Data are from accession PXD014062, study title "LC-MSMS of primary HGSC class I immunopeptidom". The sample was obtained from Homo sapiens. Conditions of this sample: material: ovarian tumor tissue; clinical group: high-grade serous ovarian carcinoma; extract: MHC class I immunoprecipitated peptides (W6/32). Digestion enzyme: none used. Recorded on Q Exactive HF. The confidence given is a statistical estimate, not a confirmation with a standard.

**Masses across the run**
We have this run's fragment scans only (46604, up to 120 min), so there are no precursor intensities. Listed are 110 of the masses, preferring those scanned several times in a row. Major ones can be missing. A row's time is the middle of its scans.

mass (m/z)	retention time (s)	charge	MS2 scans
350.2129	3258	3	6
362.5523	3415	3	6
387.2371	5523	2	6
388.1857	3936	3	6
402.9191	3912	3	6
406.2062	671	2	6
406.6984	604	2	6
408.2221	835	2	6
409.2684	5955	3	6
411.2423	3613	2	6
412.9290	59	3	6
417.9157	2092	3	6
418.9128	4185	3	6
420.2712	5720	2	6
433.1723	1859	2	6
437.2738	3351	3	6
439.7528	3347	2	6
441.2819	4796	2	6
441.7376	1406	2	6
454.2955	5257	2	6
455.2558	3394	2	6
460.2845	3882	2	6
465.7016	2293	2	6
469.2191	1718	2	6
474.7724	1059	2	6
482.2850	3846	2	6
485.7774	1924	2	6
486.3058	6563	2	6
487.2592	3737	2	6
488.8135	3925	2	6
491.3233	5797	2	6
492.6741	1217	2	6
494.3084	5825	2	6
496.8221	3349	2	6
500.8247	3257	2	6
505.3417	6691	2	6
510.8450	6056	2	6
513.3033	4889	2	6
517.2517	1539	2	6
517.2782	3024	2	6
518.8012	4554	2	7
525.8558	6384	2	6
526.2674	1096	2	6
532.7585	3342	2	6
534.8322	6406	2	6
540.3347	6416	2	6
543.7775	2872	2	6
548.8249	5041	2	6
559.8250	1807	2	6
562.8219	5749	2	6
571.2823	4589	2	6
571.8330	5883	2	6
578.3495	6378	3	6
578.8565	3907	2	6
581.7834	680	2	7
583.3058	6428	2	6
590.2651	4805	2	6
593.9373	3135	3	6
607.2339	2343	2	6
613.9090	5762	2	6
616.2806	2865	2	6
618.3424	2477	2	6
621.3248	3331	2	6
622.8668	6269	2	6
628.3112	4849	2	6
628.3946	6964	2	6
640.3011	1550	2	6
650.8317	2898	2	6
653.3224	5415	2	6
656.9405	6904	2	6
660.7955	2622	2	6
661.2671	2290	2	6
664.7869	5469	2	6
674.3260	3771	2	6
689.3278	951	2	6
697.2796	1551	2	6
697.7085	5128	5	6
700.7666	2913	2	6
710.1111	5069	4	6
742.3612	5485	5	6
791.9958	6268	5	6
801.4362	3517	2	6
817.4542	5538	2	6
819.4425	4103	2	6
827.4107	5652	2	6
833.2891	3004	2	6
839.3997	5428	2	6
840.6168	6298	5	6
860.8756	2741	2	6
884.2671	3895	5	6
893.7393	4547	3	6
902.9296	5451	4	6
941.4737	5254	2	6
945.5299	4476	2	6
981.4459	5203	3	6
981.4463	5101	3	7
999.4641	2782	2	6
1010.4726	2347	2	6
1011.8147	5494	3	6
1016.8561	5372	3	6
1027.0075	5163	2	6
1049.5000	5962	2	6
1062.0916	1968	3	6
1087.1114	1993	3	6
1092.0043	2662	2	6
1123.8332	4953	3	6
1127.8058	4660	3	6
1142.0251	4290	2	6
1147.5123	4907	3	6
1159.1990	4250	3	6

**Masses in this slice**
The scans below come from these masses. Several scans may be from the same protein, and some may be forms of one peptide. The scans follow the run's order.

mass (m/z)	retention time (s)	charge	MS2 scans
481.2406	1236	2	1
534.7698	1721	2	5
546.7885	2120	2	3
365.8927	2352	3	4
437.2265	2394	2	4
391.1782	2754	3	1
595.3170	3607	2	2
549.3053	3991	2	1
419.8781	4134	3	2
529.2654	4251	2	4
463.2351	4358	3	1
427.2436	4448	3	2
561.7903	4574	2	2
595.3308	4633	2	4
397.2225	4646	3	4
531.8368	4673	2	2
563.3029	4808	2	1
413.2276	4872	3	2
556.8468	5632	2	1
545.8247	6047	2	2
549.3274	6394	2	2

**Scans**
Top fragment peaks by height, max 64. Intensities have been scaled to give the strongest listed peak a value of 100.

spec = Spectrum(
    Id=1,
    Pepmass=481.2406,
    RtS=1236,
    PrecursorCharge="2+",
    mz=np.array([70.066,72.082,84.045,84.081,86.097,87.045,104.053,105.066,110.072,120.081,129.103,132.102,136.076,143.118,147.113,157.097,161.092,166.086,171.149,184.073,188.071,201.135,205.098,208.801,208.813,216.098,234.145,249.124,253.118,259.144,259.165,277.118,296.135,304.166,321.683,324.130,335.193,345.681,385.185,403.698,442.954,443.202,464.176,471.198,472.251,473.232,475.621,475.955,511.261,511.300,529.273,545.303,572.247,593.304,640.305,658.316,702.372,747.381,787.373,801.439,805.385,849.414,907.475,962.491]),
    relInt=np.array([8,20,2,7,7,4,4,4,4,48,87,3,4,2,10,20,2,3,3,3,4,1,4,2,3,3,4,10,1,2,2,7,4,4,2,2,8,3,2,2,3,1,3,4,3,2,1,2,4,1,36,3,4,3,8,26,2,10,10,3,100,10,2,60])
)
Call: GVFEGHTSK 0.99
Marked peaks:
72.082 immonium V
84.045 immonium E-H2O
84.081 immonium K-NH3
110.072 immonium H
120.081 immonium F
129.103 a2
147.113 y1
157.097 b2
234.145 y2
249.124 int. FE-CO
277.118 int. FE
296.135 int. GHT
304.166 b3
324.130 int. EGH
335.193 y3
471.198 int. FEGH
472.251 y4
511.261 y5-H2O
529.273 y5
640.305 y6-H2O
658.316 y6
787.373 y7-H2O
805.385 y7

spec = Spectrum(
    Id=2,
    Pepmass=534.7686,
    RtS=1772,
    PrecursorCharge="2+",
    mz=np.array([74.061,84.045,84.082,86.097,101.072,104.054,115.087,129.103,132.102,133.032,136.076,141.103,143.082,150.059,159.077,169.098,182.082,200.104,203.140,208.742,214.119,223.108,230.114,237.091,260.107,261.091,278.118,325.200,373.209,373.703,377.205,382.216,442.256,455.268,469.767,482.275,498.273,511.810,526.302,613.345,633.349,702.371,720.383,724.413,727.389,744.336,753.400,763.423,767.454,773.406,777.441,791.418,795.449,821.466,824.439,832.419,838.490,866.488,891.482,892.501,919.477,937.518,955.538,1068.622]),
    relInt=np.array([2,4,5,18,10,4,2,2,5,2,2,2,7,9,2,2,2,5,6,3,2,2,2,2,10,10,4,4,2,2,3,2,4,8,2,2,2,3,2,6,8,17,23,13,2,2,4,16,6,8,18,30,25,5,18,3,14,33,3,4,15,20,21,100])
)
Call: APRPPNSAQM 0.99
Marked peaks:
84.045 immonium Q-NH3
101.072 immonium Q
104.054 immonium M
141.103 a2
150.059 y1
169.098 b2
260.107 y2-H2O
261.091 y2-NH3
278.118 y2
325.200 b3
633.349 b6
702.371 b7-H2O
720.383 b7
744.336 y7
763.423 a8
773.406 b8-H2O
791.418 b8
891.482 a9
919.477 b9
Probably mixed in: IPRDNKAAAL (2+), giving y1 132.102, y2 203.140, b4 482.275, b6 724.413, b7 795.449, b8 866.488, y9 955.538

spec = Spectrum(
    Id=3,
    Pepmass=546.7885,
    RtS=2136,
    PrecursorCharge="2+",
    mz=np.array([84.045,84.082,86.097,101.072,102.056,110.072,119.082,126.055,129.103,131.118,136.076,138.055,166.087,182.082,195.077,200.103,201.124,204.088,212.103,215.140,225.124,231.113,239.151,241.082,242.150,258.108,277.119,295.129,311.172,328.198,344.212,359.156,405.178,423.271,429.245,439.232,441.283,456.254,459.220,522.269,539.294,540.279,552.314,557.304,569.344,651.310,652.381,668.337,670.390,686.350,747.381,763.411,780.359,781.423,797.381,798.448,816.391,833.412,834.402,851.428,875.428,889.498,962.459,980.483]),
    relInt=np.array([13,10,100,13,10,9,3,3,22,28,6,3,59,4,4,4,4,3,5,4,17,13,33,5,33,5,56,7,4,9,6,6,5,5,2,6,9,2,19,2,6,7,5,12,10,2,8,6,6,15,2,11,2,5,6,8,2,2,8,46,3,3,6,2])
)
Call: LQKAQTQEF 0.99
Marked peaks:
84.045 immonium E-H2O
84.082 immonium K-NH3
86.097 immonium L/I
101.072 immonium Q
102.056 immonium E
166.087 y1
200.103 int. AQ
225.124 b2-NH3
242.150 b2
258.108 int. QE
277.119 y2-H2O
295.129 y2
328.198 int. QKA
359.156 int. TQE
405.178 y3-H2O
423.271 b4-H2O
429.245 int. KAQT
441.283 b4
456.254 int. QKAQ
552.314 b5-NH3
569.344 b5
652.381 b6-H2O
670.390 b6
781.423 b7-NH3
798.448 b7
833.412 y7-H2O
834.402 y7-NH3
851.428 y7
962.459 y8-NH3

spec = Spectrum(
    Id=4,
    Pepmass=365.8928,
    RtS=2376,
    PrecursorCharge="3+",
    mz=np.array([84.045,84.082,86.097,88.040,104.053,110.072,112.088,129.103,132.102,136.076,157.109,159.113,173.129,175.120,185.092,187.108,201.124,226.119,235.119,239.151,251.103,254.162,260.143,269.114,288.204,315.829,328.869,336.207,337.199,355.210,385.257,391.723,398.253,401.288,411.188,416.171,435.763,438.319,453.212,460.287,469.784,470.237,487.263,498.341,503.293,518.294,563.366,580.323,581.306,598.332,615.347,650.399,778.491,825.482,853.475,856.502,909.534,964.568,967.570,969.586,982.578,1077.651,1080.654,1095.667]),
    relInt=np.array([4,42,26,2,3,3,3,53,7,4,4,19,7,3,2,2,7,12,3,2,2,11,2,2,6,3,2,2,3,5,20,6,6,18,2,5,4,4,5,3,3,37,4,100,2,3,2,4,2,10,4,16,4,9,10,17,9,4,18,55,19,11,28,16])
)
Call: RPTDKPLRL 0.99
Marked peaks:
84.082 immonium K-NH3
86.097 immonium L/I
88.040 immonium D
112.088 immonium R-NH3
132.102 y1
254.162 b2
288.204 y2
337.199 b3-H2O
355.210 b3
401.288 y3
453.212 b4-NH3
470.237 b4
498.341 y4
580.323 b5-H2O
581.306 b5-NH3
598.332 b5
825.482 y7-NH3
964.568 b8
1095.667 precursor

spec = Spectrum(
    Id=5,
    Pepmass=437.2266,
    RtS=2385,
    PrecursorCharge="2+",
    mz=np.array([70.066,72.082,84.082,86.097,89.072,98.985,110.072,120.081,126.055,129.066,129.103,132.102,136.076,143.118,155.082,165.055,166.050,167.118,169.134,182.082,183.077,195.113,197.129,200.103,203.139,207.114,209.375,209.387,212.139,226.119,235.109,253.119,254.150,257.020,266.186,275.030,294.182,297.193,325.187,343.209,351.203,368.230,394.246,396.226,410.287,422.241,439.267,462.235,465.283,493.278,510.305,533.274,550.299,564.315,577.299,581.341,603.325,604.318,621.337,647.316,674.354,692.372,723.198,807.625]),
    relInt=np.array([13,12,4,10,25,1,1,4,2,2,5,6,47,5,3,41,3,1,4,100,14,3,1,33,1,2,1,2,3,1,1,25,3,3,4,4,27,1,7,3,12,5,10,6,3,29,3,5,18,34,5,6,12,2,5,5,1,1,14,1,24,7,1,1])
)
Call: AQPPVGAAY 0.99
Marked peaks:
70.066 immonium P
72.082 immonium V
129.066 int. GA
136.076 immonium Y
167.118 int. PP-CO
169.134 int. PV-CO
182.082 y1
183.077 b2-NH3
195.113 int. PP
197.129 int. PV
200.103 b2
226.119 int. QP
235.109 y2-H2O
253.119 y2
254.150 int. PVG
294.182 int. PPV
325.187 int. PVGA
351.203 int. PPVG
396.226 int. PVGAA
422.241 int. QPPV
465.283 a5
493.278 b5
533.274 b6-NH3
550.299 b6
577.299 y6
603.325 b7-H2O
621.337 b7
674.354 y7
692.372 b8

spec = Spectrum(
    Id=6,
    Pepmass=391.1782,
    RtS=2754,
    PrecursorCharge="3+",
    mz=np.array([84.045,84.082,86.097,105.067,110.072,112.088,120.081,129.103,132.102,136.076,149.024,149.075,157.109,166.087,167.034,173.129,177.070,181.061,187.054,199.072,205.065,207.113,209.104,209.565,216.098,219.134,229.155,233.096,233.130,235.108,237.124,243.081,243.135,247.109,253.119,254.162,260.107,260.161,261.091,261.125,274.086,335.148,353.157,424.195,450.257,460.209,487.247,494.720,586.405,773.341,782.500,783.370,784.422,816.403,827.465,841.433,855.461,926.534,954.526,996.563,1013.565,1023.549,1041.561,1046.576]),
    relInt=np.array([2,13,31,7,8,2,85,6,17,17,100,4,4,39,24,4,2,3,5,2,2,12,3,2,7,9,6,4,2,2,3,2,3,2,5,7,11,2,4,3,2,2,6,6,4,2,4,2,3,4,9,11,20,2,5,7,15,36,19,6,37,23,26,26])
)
Call: SQHAKYTCSF 0.99
Marked peaks:
84.045 immonium Q-NH3
84.082 immonium K-NH3
110.072 immonium H
120.081 immonium F
136.076 immonium Y
166.087 y1
199.072 b2-NH3
216.098 b2
235.108 y2-H2O
253.119 y2
335.148 b3-H2O
353.157 b3
424.195 b4
460.209 b8^2
494.720 b9-H2O^2
816.403 b7

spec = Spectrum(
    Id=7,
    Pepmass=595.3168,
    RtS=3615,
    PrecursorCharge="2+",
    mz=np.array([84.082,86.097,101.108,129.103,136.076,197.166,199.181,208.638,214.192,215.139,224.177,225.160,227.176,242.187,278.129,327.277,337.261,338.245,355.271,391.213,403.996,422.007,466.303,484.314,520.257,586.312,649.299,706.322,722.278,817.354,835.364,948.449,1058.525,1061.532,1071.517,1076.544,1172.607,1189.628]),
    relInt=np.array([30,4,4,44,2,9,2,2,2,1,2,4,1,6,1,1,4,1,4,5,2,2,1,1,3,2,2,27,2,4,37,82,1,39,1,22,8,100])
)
Call: KLLEGEECRL 0.75; alternatively KLLEGEECRI 0.20
Marked peaks for the leading candidate:
84.082 immonium K-NH3
86.097 immonium L/I
101.108 a1
199.181 int. LL-CO
214.192 a2
224.177 b2-H2O
225.160 b2-NH3
227.176 int. LL
242.187 b2
327.277 a3
337.261 b3-H2O
338.245 b3-NH3
355.271 b3
391.213 y3
466.303 b4-H2O
484.314 b4
520.257 y4
586.312 precursor-H2O^2
649.299 y5
706.322 y6
817.354 y7-H2O
835.364 y7
948.449 y8
1058.525 b9
1061.532 y9
1189.628 precursor

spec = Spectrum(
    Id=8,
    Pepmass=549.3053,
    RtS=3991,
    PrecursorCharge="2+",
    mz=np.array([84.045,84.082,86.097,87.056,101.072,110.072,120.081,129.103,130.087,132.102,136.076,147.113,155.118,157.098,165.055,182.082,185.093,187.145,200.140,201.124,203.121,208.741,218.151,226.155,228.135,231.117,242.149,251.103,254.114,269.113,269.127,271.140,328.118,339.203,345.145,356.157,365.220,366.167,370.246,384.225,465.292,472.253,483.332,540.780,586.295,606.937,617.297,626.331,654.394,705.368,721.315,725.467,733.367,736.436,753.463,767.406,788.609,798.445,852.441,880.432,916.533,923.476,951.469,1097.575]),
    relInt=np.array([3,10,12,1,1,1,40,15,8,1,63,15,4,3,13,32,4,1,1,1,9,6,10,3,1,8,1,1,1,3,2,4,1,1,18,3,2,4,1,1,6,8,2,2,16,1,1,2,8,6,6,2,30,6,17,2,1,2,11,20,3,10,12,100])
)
Call: KQILNGVYY 0.99
Marked peaks:
84.045 immonium Q-NH3
84.082 immonium K-NH3
86.097 immonium L/I
87.056 immonium N
101.072 immonium Q
136.076 immonium Y
182.082 y1
271.140 int. NGV
345.145 y2
370.246 b3
384.225 int. LNGV
483.332 b4
654.394 b6
725.467 a7
736.436 b7-NH3
753.463 b7
916.533 b8
Probably mixed in: RSLDNFFAK (2+), giving y1 147.113, y2 218.151, y3 365.220, b4 472.253, b5 586.295, y5 626.331, b6 733.367, b7 880.432, b8 951.469

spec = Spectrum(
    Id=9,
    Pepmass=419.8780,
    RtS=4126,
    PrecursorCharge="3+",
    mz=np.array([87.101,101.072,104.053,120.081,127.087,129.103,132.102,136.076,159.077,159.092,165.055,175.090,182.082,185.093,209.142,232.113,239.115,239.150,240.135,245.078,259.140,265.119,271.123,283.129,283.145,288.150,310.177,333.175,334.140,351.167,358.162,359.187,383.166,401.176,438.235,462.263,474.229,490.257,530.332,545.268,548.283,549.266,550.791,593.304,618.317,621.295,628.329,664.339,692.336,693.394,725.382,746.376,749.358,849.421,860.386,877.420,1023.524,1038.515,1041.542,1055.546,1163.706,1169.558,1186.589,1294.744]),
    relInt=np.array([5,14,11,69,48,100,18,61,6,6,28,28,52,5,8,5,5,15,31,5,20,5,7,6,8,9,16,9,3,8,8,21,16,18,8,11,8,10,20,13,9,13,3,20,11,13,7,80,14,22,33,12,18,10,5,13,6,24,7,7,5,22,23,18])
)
Call: AMRWFQQKY 0.99
Marked peaks:
101.072 immonium Q
104.053 immonium M
120.081 immonium F
136.076 immonium Y
159.092 immonium W
175.090 a2
182.082 y1
310.177 y2
359.187 b3
438.235 y3
474.229 int. MRW
490.257 int. RWF
545.268 b4
548.283 y4-H2O
549.266 y4-NH3
618.317 int. RWFQ
621.295 int. MRWF
664.339 a5
692.336 b5
1038.515 y7-NH3
1055.546 y7
1169.558 y8-NH3
1186.589 y8

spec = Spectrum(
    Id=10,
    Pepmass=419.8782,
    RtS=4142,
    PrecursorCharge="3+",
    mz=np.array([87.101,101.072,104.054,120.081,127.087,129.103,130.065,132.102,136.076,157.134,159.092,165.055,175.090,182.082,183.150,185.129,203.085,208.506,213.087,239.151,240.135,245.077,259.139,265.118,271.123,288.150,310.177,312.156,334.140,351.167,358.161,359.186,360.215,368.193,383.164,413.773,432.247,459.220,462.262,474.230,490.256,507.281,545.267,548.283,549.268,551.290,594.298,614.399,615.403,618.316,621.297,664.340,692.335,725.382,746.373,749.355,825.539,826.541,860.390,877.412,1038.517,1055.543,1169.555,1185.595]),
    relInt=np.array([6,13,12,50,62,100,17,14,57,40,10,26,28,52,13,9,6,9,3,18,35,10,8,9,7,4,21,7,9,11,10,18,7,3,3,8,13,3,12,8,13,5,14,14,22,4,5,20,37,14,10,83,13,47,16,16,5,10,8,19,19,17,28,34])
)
Same precursor as scan 9 and at about the same time. Shared peaks include that scan's b3, b4, b5, y1, y2 and y7.
Call: AMRWFQQKY 0.99
Marked peaks:
101.072 immonium Q
104.054 immonium M
120.081 immonium F
136.076 immonium Y
159.092 immonium W
175.090 a2
182.082 y1
203.085 b2
310.177 y2
359.186 b3
474.230 int. MRW
490.256 int. RWF
545.267 b4
548.283 y4-H2O
549.268 y4-NH3
618.316 int. RWFQ
621.297 int. MRWF
664.340 a5
692.335 b5
1038.517 y7-NH3
1055.543 y7
1169.555 y8-NH3

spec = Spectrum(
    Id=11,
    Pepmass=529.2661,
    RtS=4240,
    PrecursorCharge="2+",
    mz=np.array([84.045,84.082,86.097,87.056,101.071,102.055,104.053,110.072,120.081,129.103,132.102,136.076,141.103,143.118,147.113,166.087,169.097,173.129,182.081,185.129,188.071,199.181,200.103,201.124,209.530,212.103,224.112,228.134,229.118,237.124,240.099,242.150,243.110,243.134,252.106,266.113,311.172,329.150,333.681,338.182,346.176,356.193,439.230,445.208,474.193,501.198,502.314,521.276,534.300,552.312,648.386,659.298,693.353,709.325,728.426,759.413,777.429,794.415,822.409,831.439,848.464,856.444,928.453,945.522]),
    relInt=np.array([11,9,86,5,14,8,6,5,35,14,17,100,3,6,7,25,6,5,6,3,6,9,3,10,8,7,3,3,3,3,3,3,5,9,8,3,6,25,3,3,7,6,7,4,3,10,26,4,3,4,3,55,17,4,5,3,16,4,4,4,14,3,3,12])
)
Call: no confident match

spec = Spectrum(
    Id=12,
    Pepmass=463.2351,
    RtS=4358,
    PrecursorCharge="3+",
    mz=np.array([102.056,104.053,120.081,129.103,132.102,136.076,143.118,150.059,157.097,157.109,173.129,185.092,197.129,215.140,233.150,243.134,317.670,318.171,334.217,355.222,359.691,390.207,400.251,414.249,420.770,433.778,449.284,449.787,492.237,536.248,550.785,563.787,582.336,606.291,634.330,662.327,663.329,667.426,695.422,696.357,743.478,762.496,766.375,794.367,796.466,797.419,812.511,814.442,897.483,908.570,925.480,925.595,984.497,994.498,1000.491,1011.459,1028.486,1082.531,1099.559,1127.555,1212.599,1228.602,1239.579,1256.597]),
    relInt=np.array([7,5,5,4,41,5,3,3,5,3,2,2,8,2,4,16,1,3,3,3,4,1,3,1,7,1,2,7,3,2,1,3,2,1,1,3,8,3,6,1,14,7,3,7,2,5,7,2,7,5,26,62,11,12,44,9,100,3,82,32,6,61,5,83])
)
Call: RPRNWSQCVEL 0.99
Marked peaks:
102.056 immonium E
132.102 y1
243.134 y2-H2O
390.207 b6-H2O^2
797.419 b6
897.483 a7
925.480 b7
1000.491 a8
1011.459 b8-NH3
1028.486 b8
1099.559 a9
1127.555 b9
1228.602 a10
1239.579 b10-NH3
1256.597 b10

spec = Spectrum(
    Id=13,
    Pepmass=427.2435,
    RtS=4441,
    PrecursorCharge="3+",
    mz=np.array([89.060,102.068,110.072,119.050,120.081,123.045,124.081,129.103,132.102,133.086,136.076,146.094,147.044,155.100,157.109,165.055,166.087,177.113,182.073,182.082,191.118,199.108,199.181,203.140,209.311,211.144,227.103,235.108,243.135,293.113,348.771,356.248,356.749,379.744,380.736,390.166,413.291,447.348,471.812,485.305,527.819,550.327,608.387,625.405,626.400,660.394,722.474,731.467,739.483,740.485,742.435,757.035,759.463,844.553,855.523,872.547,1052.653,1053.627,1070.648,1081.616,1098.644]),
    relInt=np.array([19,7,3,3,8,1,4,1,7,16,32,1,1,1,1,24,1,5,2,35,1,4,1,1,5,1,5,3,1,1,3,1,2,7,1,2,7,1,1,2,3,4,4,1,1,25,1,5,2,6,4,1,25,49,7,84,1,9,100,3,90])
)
Call: RLFSRVIPEY 0.99
Marked peaks:
120.081 immonium F
136.076 immonium Y
182.082 y1
199.108 int. PE-CO
211.144 int. IP
227.103 int. PE
235.108 int. FS
293.113 y2-H2O
390.166 y3-H2O
485.305 b8^2
660.394 b5
731.467 a6
742.435 b6-NH3
759.463 b6
844.553 a7
855.523 b7-NH3
872.547 b7
1070.648 a9
1081.616 b9-NH3
1098.644 b9

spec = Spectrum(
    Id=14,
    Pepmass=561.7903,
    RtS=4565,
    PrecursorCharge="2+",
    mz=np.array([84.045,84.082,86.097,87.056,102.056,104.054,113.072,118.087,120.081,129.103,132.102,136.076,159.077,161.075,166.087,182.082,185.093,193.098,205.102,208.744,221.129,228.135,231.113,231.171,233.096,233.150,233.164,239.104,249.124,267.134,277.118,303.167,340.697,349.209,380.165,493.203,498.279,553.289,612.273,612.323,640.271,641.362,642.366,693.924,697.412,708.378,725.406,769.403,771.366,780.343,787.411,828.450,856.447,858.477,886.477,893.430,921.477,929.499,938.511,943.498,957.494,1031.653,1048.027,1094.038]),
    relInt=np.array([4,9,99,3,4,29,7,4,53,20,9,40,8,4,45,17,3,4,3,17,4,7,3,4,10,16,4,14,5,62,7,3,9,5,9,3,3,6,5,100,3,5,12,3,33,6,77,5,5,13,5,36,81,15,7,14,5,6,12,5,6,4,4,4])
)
Call: RQVNNLMTF 0.99
Marked peaks:
84.045 immonium Q-NH3
86.097 immonium L/I
87.056 immonium N
104.054 immonium M
120.081 immonium F
166.087 y1
205.102 int. MT-CO
228.135 int. QV
233.096 int. MT
249.124 y2-H2O
267.134 y2
380.165 y3-H2O
498.279 b4
612.323 b5
697.412 a6
708.378 b6-NH3
725.406 b6
828.450 a7
856.447 b7
929.499 a8
957.494 b8

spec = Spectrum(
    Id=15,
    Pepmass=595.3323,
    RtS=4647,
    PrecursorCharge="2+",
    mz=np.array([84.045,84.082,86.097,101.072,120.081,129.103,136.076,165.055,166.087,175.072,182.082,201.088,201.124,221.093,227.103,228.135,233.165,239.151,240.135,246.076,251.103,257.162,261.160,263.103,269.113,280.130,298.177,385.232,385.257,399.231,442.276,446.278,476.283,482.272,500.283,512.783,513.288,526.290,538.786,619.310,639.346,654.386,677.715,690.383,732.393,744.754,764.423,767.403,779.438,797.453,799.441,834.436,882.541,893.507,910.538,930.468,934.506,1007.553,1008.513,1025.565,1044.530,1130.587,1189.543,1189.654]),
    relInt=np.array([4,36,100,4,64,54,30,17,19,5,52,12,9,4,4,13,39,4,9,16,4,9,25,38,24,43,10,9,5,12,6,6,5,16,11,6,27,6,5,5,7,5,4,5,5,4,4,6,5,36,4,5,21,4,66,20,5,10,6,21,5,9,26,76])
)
Call: KQKDPSLLNF 0.99
Marked peaks:
84.045 immonium Q-NH3
84.082 immonium K-NH3
86.097 immonium L/I
101.072 immonium Q
120.081 immonium F
166.087 y1
201.124 int. SL
228.135 int. LN
239.151 b2-H2O
240.135 b2-NH3
257.162 b2
263.103 y2-NH3
280.130 y2
298.177 int. PSL
385.257 b3
399.231 b7^2
482.272 b4-H2O
500.283 b4
690.383 y6
779.438 b7-H2O
797.453 b7
882.541 a8
893.507 b8-NH3
910.538 b8
1007.553 b9-NH3
1044.530 y9-NH3
1189.654 precursor

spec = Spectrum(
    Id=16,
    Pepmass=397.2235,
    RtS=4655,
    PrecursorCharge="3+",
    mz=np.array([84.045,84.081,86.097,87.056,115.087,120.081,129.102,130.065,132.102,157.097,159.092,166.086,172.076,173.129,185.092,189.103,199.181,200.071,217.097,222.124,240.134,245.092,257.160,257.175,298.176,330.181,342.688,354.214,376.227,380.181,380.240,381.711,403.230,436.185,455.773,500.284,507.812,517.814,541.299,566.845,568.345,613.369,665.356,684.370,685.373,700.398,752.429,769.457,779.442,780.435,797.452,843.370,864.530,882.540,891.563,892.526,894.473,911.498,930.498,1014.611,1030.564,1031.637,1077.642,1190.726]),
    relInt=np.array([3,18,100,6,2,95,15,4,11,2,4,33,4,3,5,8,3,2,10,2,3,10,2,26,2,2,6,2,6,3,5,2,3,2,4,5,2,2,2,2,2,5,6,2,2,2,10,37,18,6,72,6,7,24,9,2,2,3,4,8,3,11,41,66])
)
Same neutral mass as scan 15, at another charge and at about the same time. Recurring here: that scan's b2, b4, b7 and y1.
Call: KQKDPSLLNF 0.99
Marked peaks:
84.045 immonium Q-NH3
84.081 immonium K-NH3
86.097 immonium L/I
87.056 immonium N
120.081 b2-H2O^2
157.097 int. PS-CO
166.086 y1
185.092 int. PS
240.134 b2-NH3
257.160 b2
298.176 int. PSL
342.688 b6^2
455.773 b8^2
500.284 b4
684.370 b6
769.457 a7
779.442 b7-H2O
797.452 b7
892.526 b8-H2O

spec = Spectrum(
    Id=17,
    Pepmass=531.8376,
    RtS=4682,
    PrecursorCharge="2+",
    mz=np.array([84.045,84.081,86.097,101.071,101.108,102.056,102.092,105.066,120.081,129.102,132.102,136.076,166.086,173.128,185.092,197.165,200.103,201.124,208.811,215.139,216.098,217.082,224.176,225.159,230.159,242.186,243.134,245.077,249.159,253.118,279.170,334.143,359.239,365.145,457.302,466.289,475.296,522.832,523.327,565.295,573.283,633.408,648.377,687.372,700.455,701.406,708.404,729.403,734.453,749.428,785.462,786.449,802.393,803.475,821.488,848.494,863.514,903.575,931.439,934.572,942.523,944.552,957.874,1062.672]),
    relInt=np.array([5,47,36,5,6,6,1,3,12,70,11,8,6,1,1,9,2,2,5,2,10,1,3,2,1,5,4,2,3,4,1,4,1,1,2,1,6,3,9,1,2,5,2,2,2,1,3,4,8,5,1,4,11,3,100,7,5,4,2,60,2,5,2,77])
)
Call: KLSTVRVFL 0.99
Marked peaks:
84.081 immonium K-NH3
86.097 immonium L/I
101.108 a1
120.081 immonium F
132.102 y1
173.128 int. LS-CO
201.124 int. LS
224.176 b2-H2O
225.159 b2-NH3
242.186 b2
279.170 y2
466.289 b8^2
522.832 precursor-H2O^2
523.327 precursor-NH3^2
633.408 y5
734.453 y6
803.475 y7-H2O
821.488 y7
934.572 y8
1062.672 precursor

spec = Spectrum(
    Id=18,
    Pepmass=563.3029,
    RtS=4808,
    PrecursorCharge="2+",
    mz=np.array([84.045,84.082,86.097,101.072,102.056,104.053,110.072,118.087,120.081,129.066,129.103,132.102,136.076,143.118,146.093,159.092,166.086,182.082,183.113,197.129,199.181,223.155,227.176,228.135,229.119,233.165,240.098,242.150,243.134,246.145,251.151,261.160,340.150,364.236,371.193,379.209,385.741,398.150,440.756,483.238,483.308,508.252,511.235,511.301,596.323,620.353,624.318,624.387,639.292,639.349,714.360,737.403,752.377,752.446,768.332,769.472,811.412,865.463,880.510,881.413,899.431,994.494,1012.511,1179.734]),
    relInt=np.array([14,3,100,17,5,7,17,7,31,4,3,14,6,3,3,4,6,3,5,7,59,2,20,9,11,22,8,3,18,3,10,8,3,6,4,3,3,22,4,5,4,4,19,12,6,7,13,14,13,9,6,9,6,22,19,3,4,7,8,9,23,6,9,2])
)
Call: LLMEHIQEI 0.99
Marked peaks:
84.045 immonium E-H2O
86.097 immonium L/I
101.072 immonium Q
102.056 immonium E
104.053 immonium M
110.072 immonium H
132.102 y1
199.181 a2
223.155 int. HI-CO
227.176 b2
242.150 int. IQ
243.134 y2-H2O
251.151 int. HI
371.193 y3-H2O
379.209 int. HIQ
398.150 int. MEH
508.252 int. EHIQ
511.235 int. LMEH
596.323 a5
624.318 b5
639.349 y5
737.403 b6
865.463 b7
881.413 y7-H2O
899.431 y7
1012.511 y8

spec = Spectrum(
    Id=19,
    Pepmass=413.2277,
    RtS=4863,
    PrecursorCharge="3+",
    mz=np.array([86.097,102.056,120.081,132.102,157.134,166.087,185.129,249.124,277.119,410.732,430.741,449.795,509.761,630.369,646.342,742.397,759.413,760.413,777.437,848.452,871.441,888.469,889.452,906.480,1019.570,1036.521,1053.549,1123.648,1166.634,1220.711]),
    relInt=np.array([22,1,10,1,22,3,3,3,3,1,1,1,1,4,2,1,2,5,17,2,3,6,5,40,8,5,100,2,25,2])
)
Call: ALFEGRRIEF 0.99
Marked peaks:
86.097 immonium L/I
102.056 immonium E
120.081 immonium F
157.134 a2
166.087 y1
185.129 b2
277.119 y2-H2O
760.413 y6-NH3
777.437 y6
888.469 y7-H2O
889.452 y7-NH3
906.480 y7
1036.521 y8-NH3
1053.549 y8
1166.634 y9

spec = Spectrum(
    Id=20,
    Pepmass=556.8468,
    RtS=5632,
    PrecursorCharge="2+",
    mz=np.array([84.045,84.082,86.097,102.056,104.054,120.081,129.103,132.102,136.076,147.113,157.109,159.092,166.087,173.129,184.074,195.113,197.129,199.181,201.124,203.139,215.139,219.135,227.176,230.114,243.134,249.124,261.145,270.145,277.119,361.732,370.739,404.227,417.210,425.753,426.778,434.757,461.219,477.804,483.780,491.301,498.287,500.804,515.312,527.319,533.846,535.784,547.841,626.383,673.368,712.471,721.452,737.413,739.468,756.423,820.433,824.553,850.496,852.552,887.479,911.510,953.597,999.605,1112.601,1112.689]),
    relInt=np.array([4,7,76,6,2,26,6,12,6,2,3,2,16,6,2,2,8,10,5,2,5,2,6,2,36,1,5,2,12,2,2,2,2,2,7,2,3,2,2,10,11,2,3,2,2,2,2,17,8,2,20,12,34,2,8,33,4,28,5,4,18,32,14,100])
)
Call: RPLMKLLEI 0.99
Marked peaks:
84.045 immonium E-H2O
84.082 immonium K-NH3
86.097 immonium L/I
102.056 immonium E
104.054 immonium M
132.102 y1
243.134 y2-H2O
261.145 y2
426.778 b7^2
491.301 b8^2
498.287 b4
547.841 precursor-H2O^2
626.383 b5
721.452 b6-H2O
739.468 b6
824.553 a7
852.552 b7
1112.689 precursor

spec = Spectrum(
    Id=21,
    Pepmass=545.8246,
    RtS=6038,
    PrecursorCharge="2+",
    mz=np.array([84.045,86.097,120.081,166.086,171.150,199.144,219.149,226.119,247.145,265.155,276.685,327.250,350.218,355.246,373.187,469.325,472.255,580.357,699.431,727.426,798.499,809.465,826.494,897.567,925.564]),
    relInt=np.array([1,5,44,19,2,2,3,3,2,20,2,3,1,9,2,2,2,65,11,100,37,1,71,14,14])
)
Call: RVVPQFVVF 0.99
Marked peaks:
84.045 immonium Q-NH3
120.081 immonium F
166.086 y1
171.150 int. VV-CO
199.144 int. VV
226.119 int. PQ
247.145 y2-H2O
265.155 y2
327.250 a3
355.246 b3
373.187 int. PQF
472.255 int. VPQF
580.357 b5
699.431 a6
727.426 b6
798.499 a7
809.465 b7-NH3
826.494 b7
897.567 a8
925.564 b8

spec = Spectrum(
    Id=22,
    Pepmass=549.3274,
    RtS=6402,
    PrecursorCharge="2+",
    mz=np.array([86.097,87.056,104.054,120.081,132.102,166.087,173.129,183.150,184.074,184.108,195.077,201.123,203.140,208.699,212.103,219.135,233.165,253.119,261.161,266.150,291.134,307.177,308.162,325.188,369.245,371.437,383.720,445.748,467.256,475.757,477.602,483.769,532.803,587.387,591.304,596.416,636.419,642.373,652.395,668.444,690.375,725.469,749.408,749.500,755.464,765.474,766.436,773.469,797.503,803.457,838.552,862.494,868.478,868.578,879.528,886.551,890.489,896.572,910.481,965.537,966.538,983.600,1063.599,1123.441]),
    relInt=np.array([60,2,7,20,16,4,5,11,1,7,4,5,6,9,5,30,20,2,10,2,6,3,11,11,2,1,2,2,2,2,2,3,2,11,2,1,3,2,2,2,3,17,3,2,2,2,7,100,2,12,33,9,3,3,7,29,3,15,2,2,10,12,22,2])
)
Call: NPIWRVISL 0.99
Marked peaks:
86.097 immonium L/I
87.056 a1
132.102 y1
184.108 a2
195.077 b2-NH3
201.123 y2-H2O
212.103 b2
219.135 y2
307.177 b3-H2O
308.162 b3-NH3
325.188 b3
383.720 b6^2
587.387 y5
652.395 int. PIWRV
749.408 b6-NH3
755.464 y6-H2O
765.474 int. PIWRVI
766.436 b6
773.469 y6
862.494 b7-NH3
879.528 b7
886.551 y7
983.600 y8

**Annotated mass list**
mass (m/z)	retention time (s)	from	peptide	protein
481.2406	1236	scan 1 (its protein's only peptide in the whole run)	GVFEGHTSK	ZNF106 (rests on one peptide)
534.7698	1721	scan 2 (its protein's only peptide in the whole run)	APRPPNSAQM	OSBPL1A (rests on one peptide)
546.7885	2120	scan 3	LQKAQTQEF	CDK5RAP2
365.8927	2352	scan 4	RPTDKPLRL	EEF1A1 (or a close relative)
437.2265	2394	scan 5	AQPPVGAAY	CDK5RAP2
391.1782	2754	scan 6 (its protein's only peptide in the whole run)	SQHAKYTCSF	RPL37A (rests on one peptide)
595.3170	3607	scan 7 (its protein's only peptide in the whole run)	KLLEGEECRL (I or L uncertain)	KRT5 (or a close relative), a contaminant (rests on one peptide)
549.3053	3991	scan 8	KQILNGVYY	DAPK1
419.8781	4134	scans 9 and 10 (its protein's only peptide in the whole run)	AMRWFQQKY	RPL11 (rests on one peptide)
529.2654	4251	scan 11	unassigned	-
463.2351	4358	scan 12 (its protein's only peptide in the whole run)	RPRNWSQCVEL	UBA6 (rests on one peptide)
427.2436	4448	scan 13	RLFSRVIPEY	ARCN1
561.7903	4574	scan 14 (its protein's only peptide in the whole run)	RQVNNLMTF	ZNF292 (rests on one peptide)
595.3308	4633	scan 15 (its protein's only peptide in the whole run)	KQKDPSLLNF	LBR (rests on one peptide)
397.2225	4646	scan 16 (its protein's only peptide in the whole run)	KQKDPSLLNF	LBR (rests on one peptide)
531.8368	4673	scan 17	KLSTVRVFL	LLGL2
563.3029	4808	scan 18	LLMEHIQEI	CDK5RAP2
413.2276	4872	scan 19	ALFEGRRIEF	PNN
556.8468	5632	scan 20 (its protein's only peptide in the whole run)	RPLMKLLEI	PLPP6 (rests on one peptide)
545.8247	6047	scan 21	RVVPQFVVF	UQCRQ
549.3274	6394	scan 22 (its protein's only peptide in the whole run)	NPIWRVISL	TARBP1 (rests on one peptide)

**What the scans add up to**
- Scans 3, 5 and 18: 3 peptides of CDK5 regulatory subunit-associated protein 2 (CDK5RAP2, Q96SN8). These scans cover residues 355-363, 1009-1017 and 1394-1402 of its 1893 residues.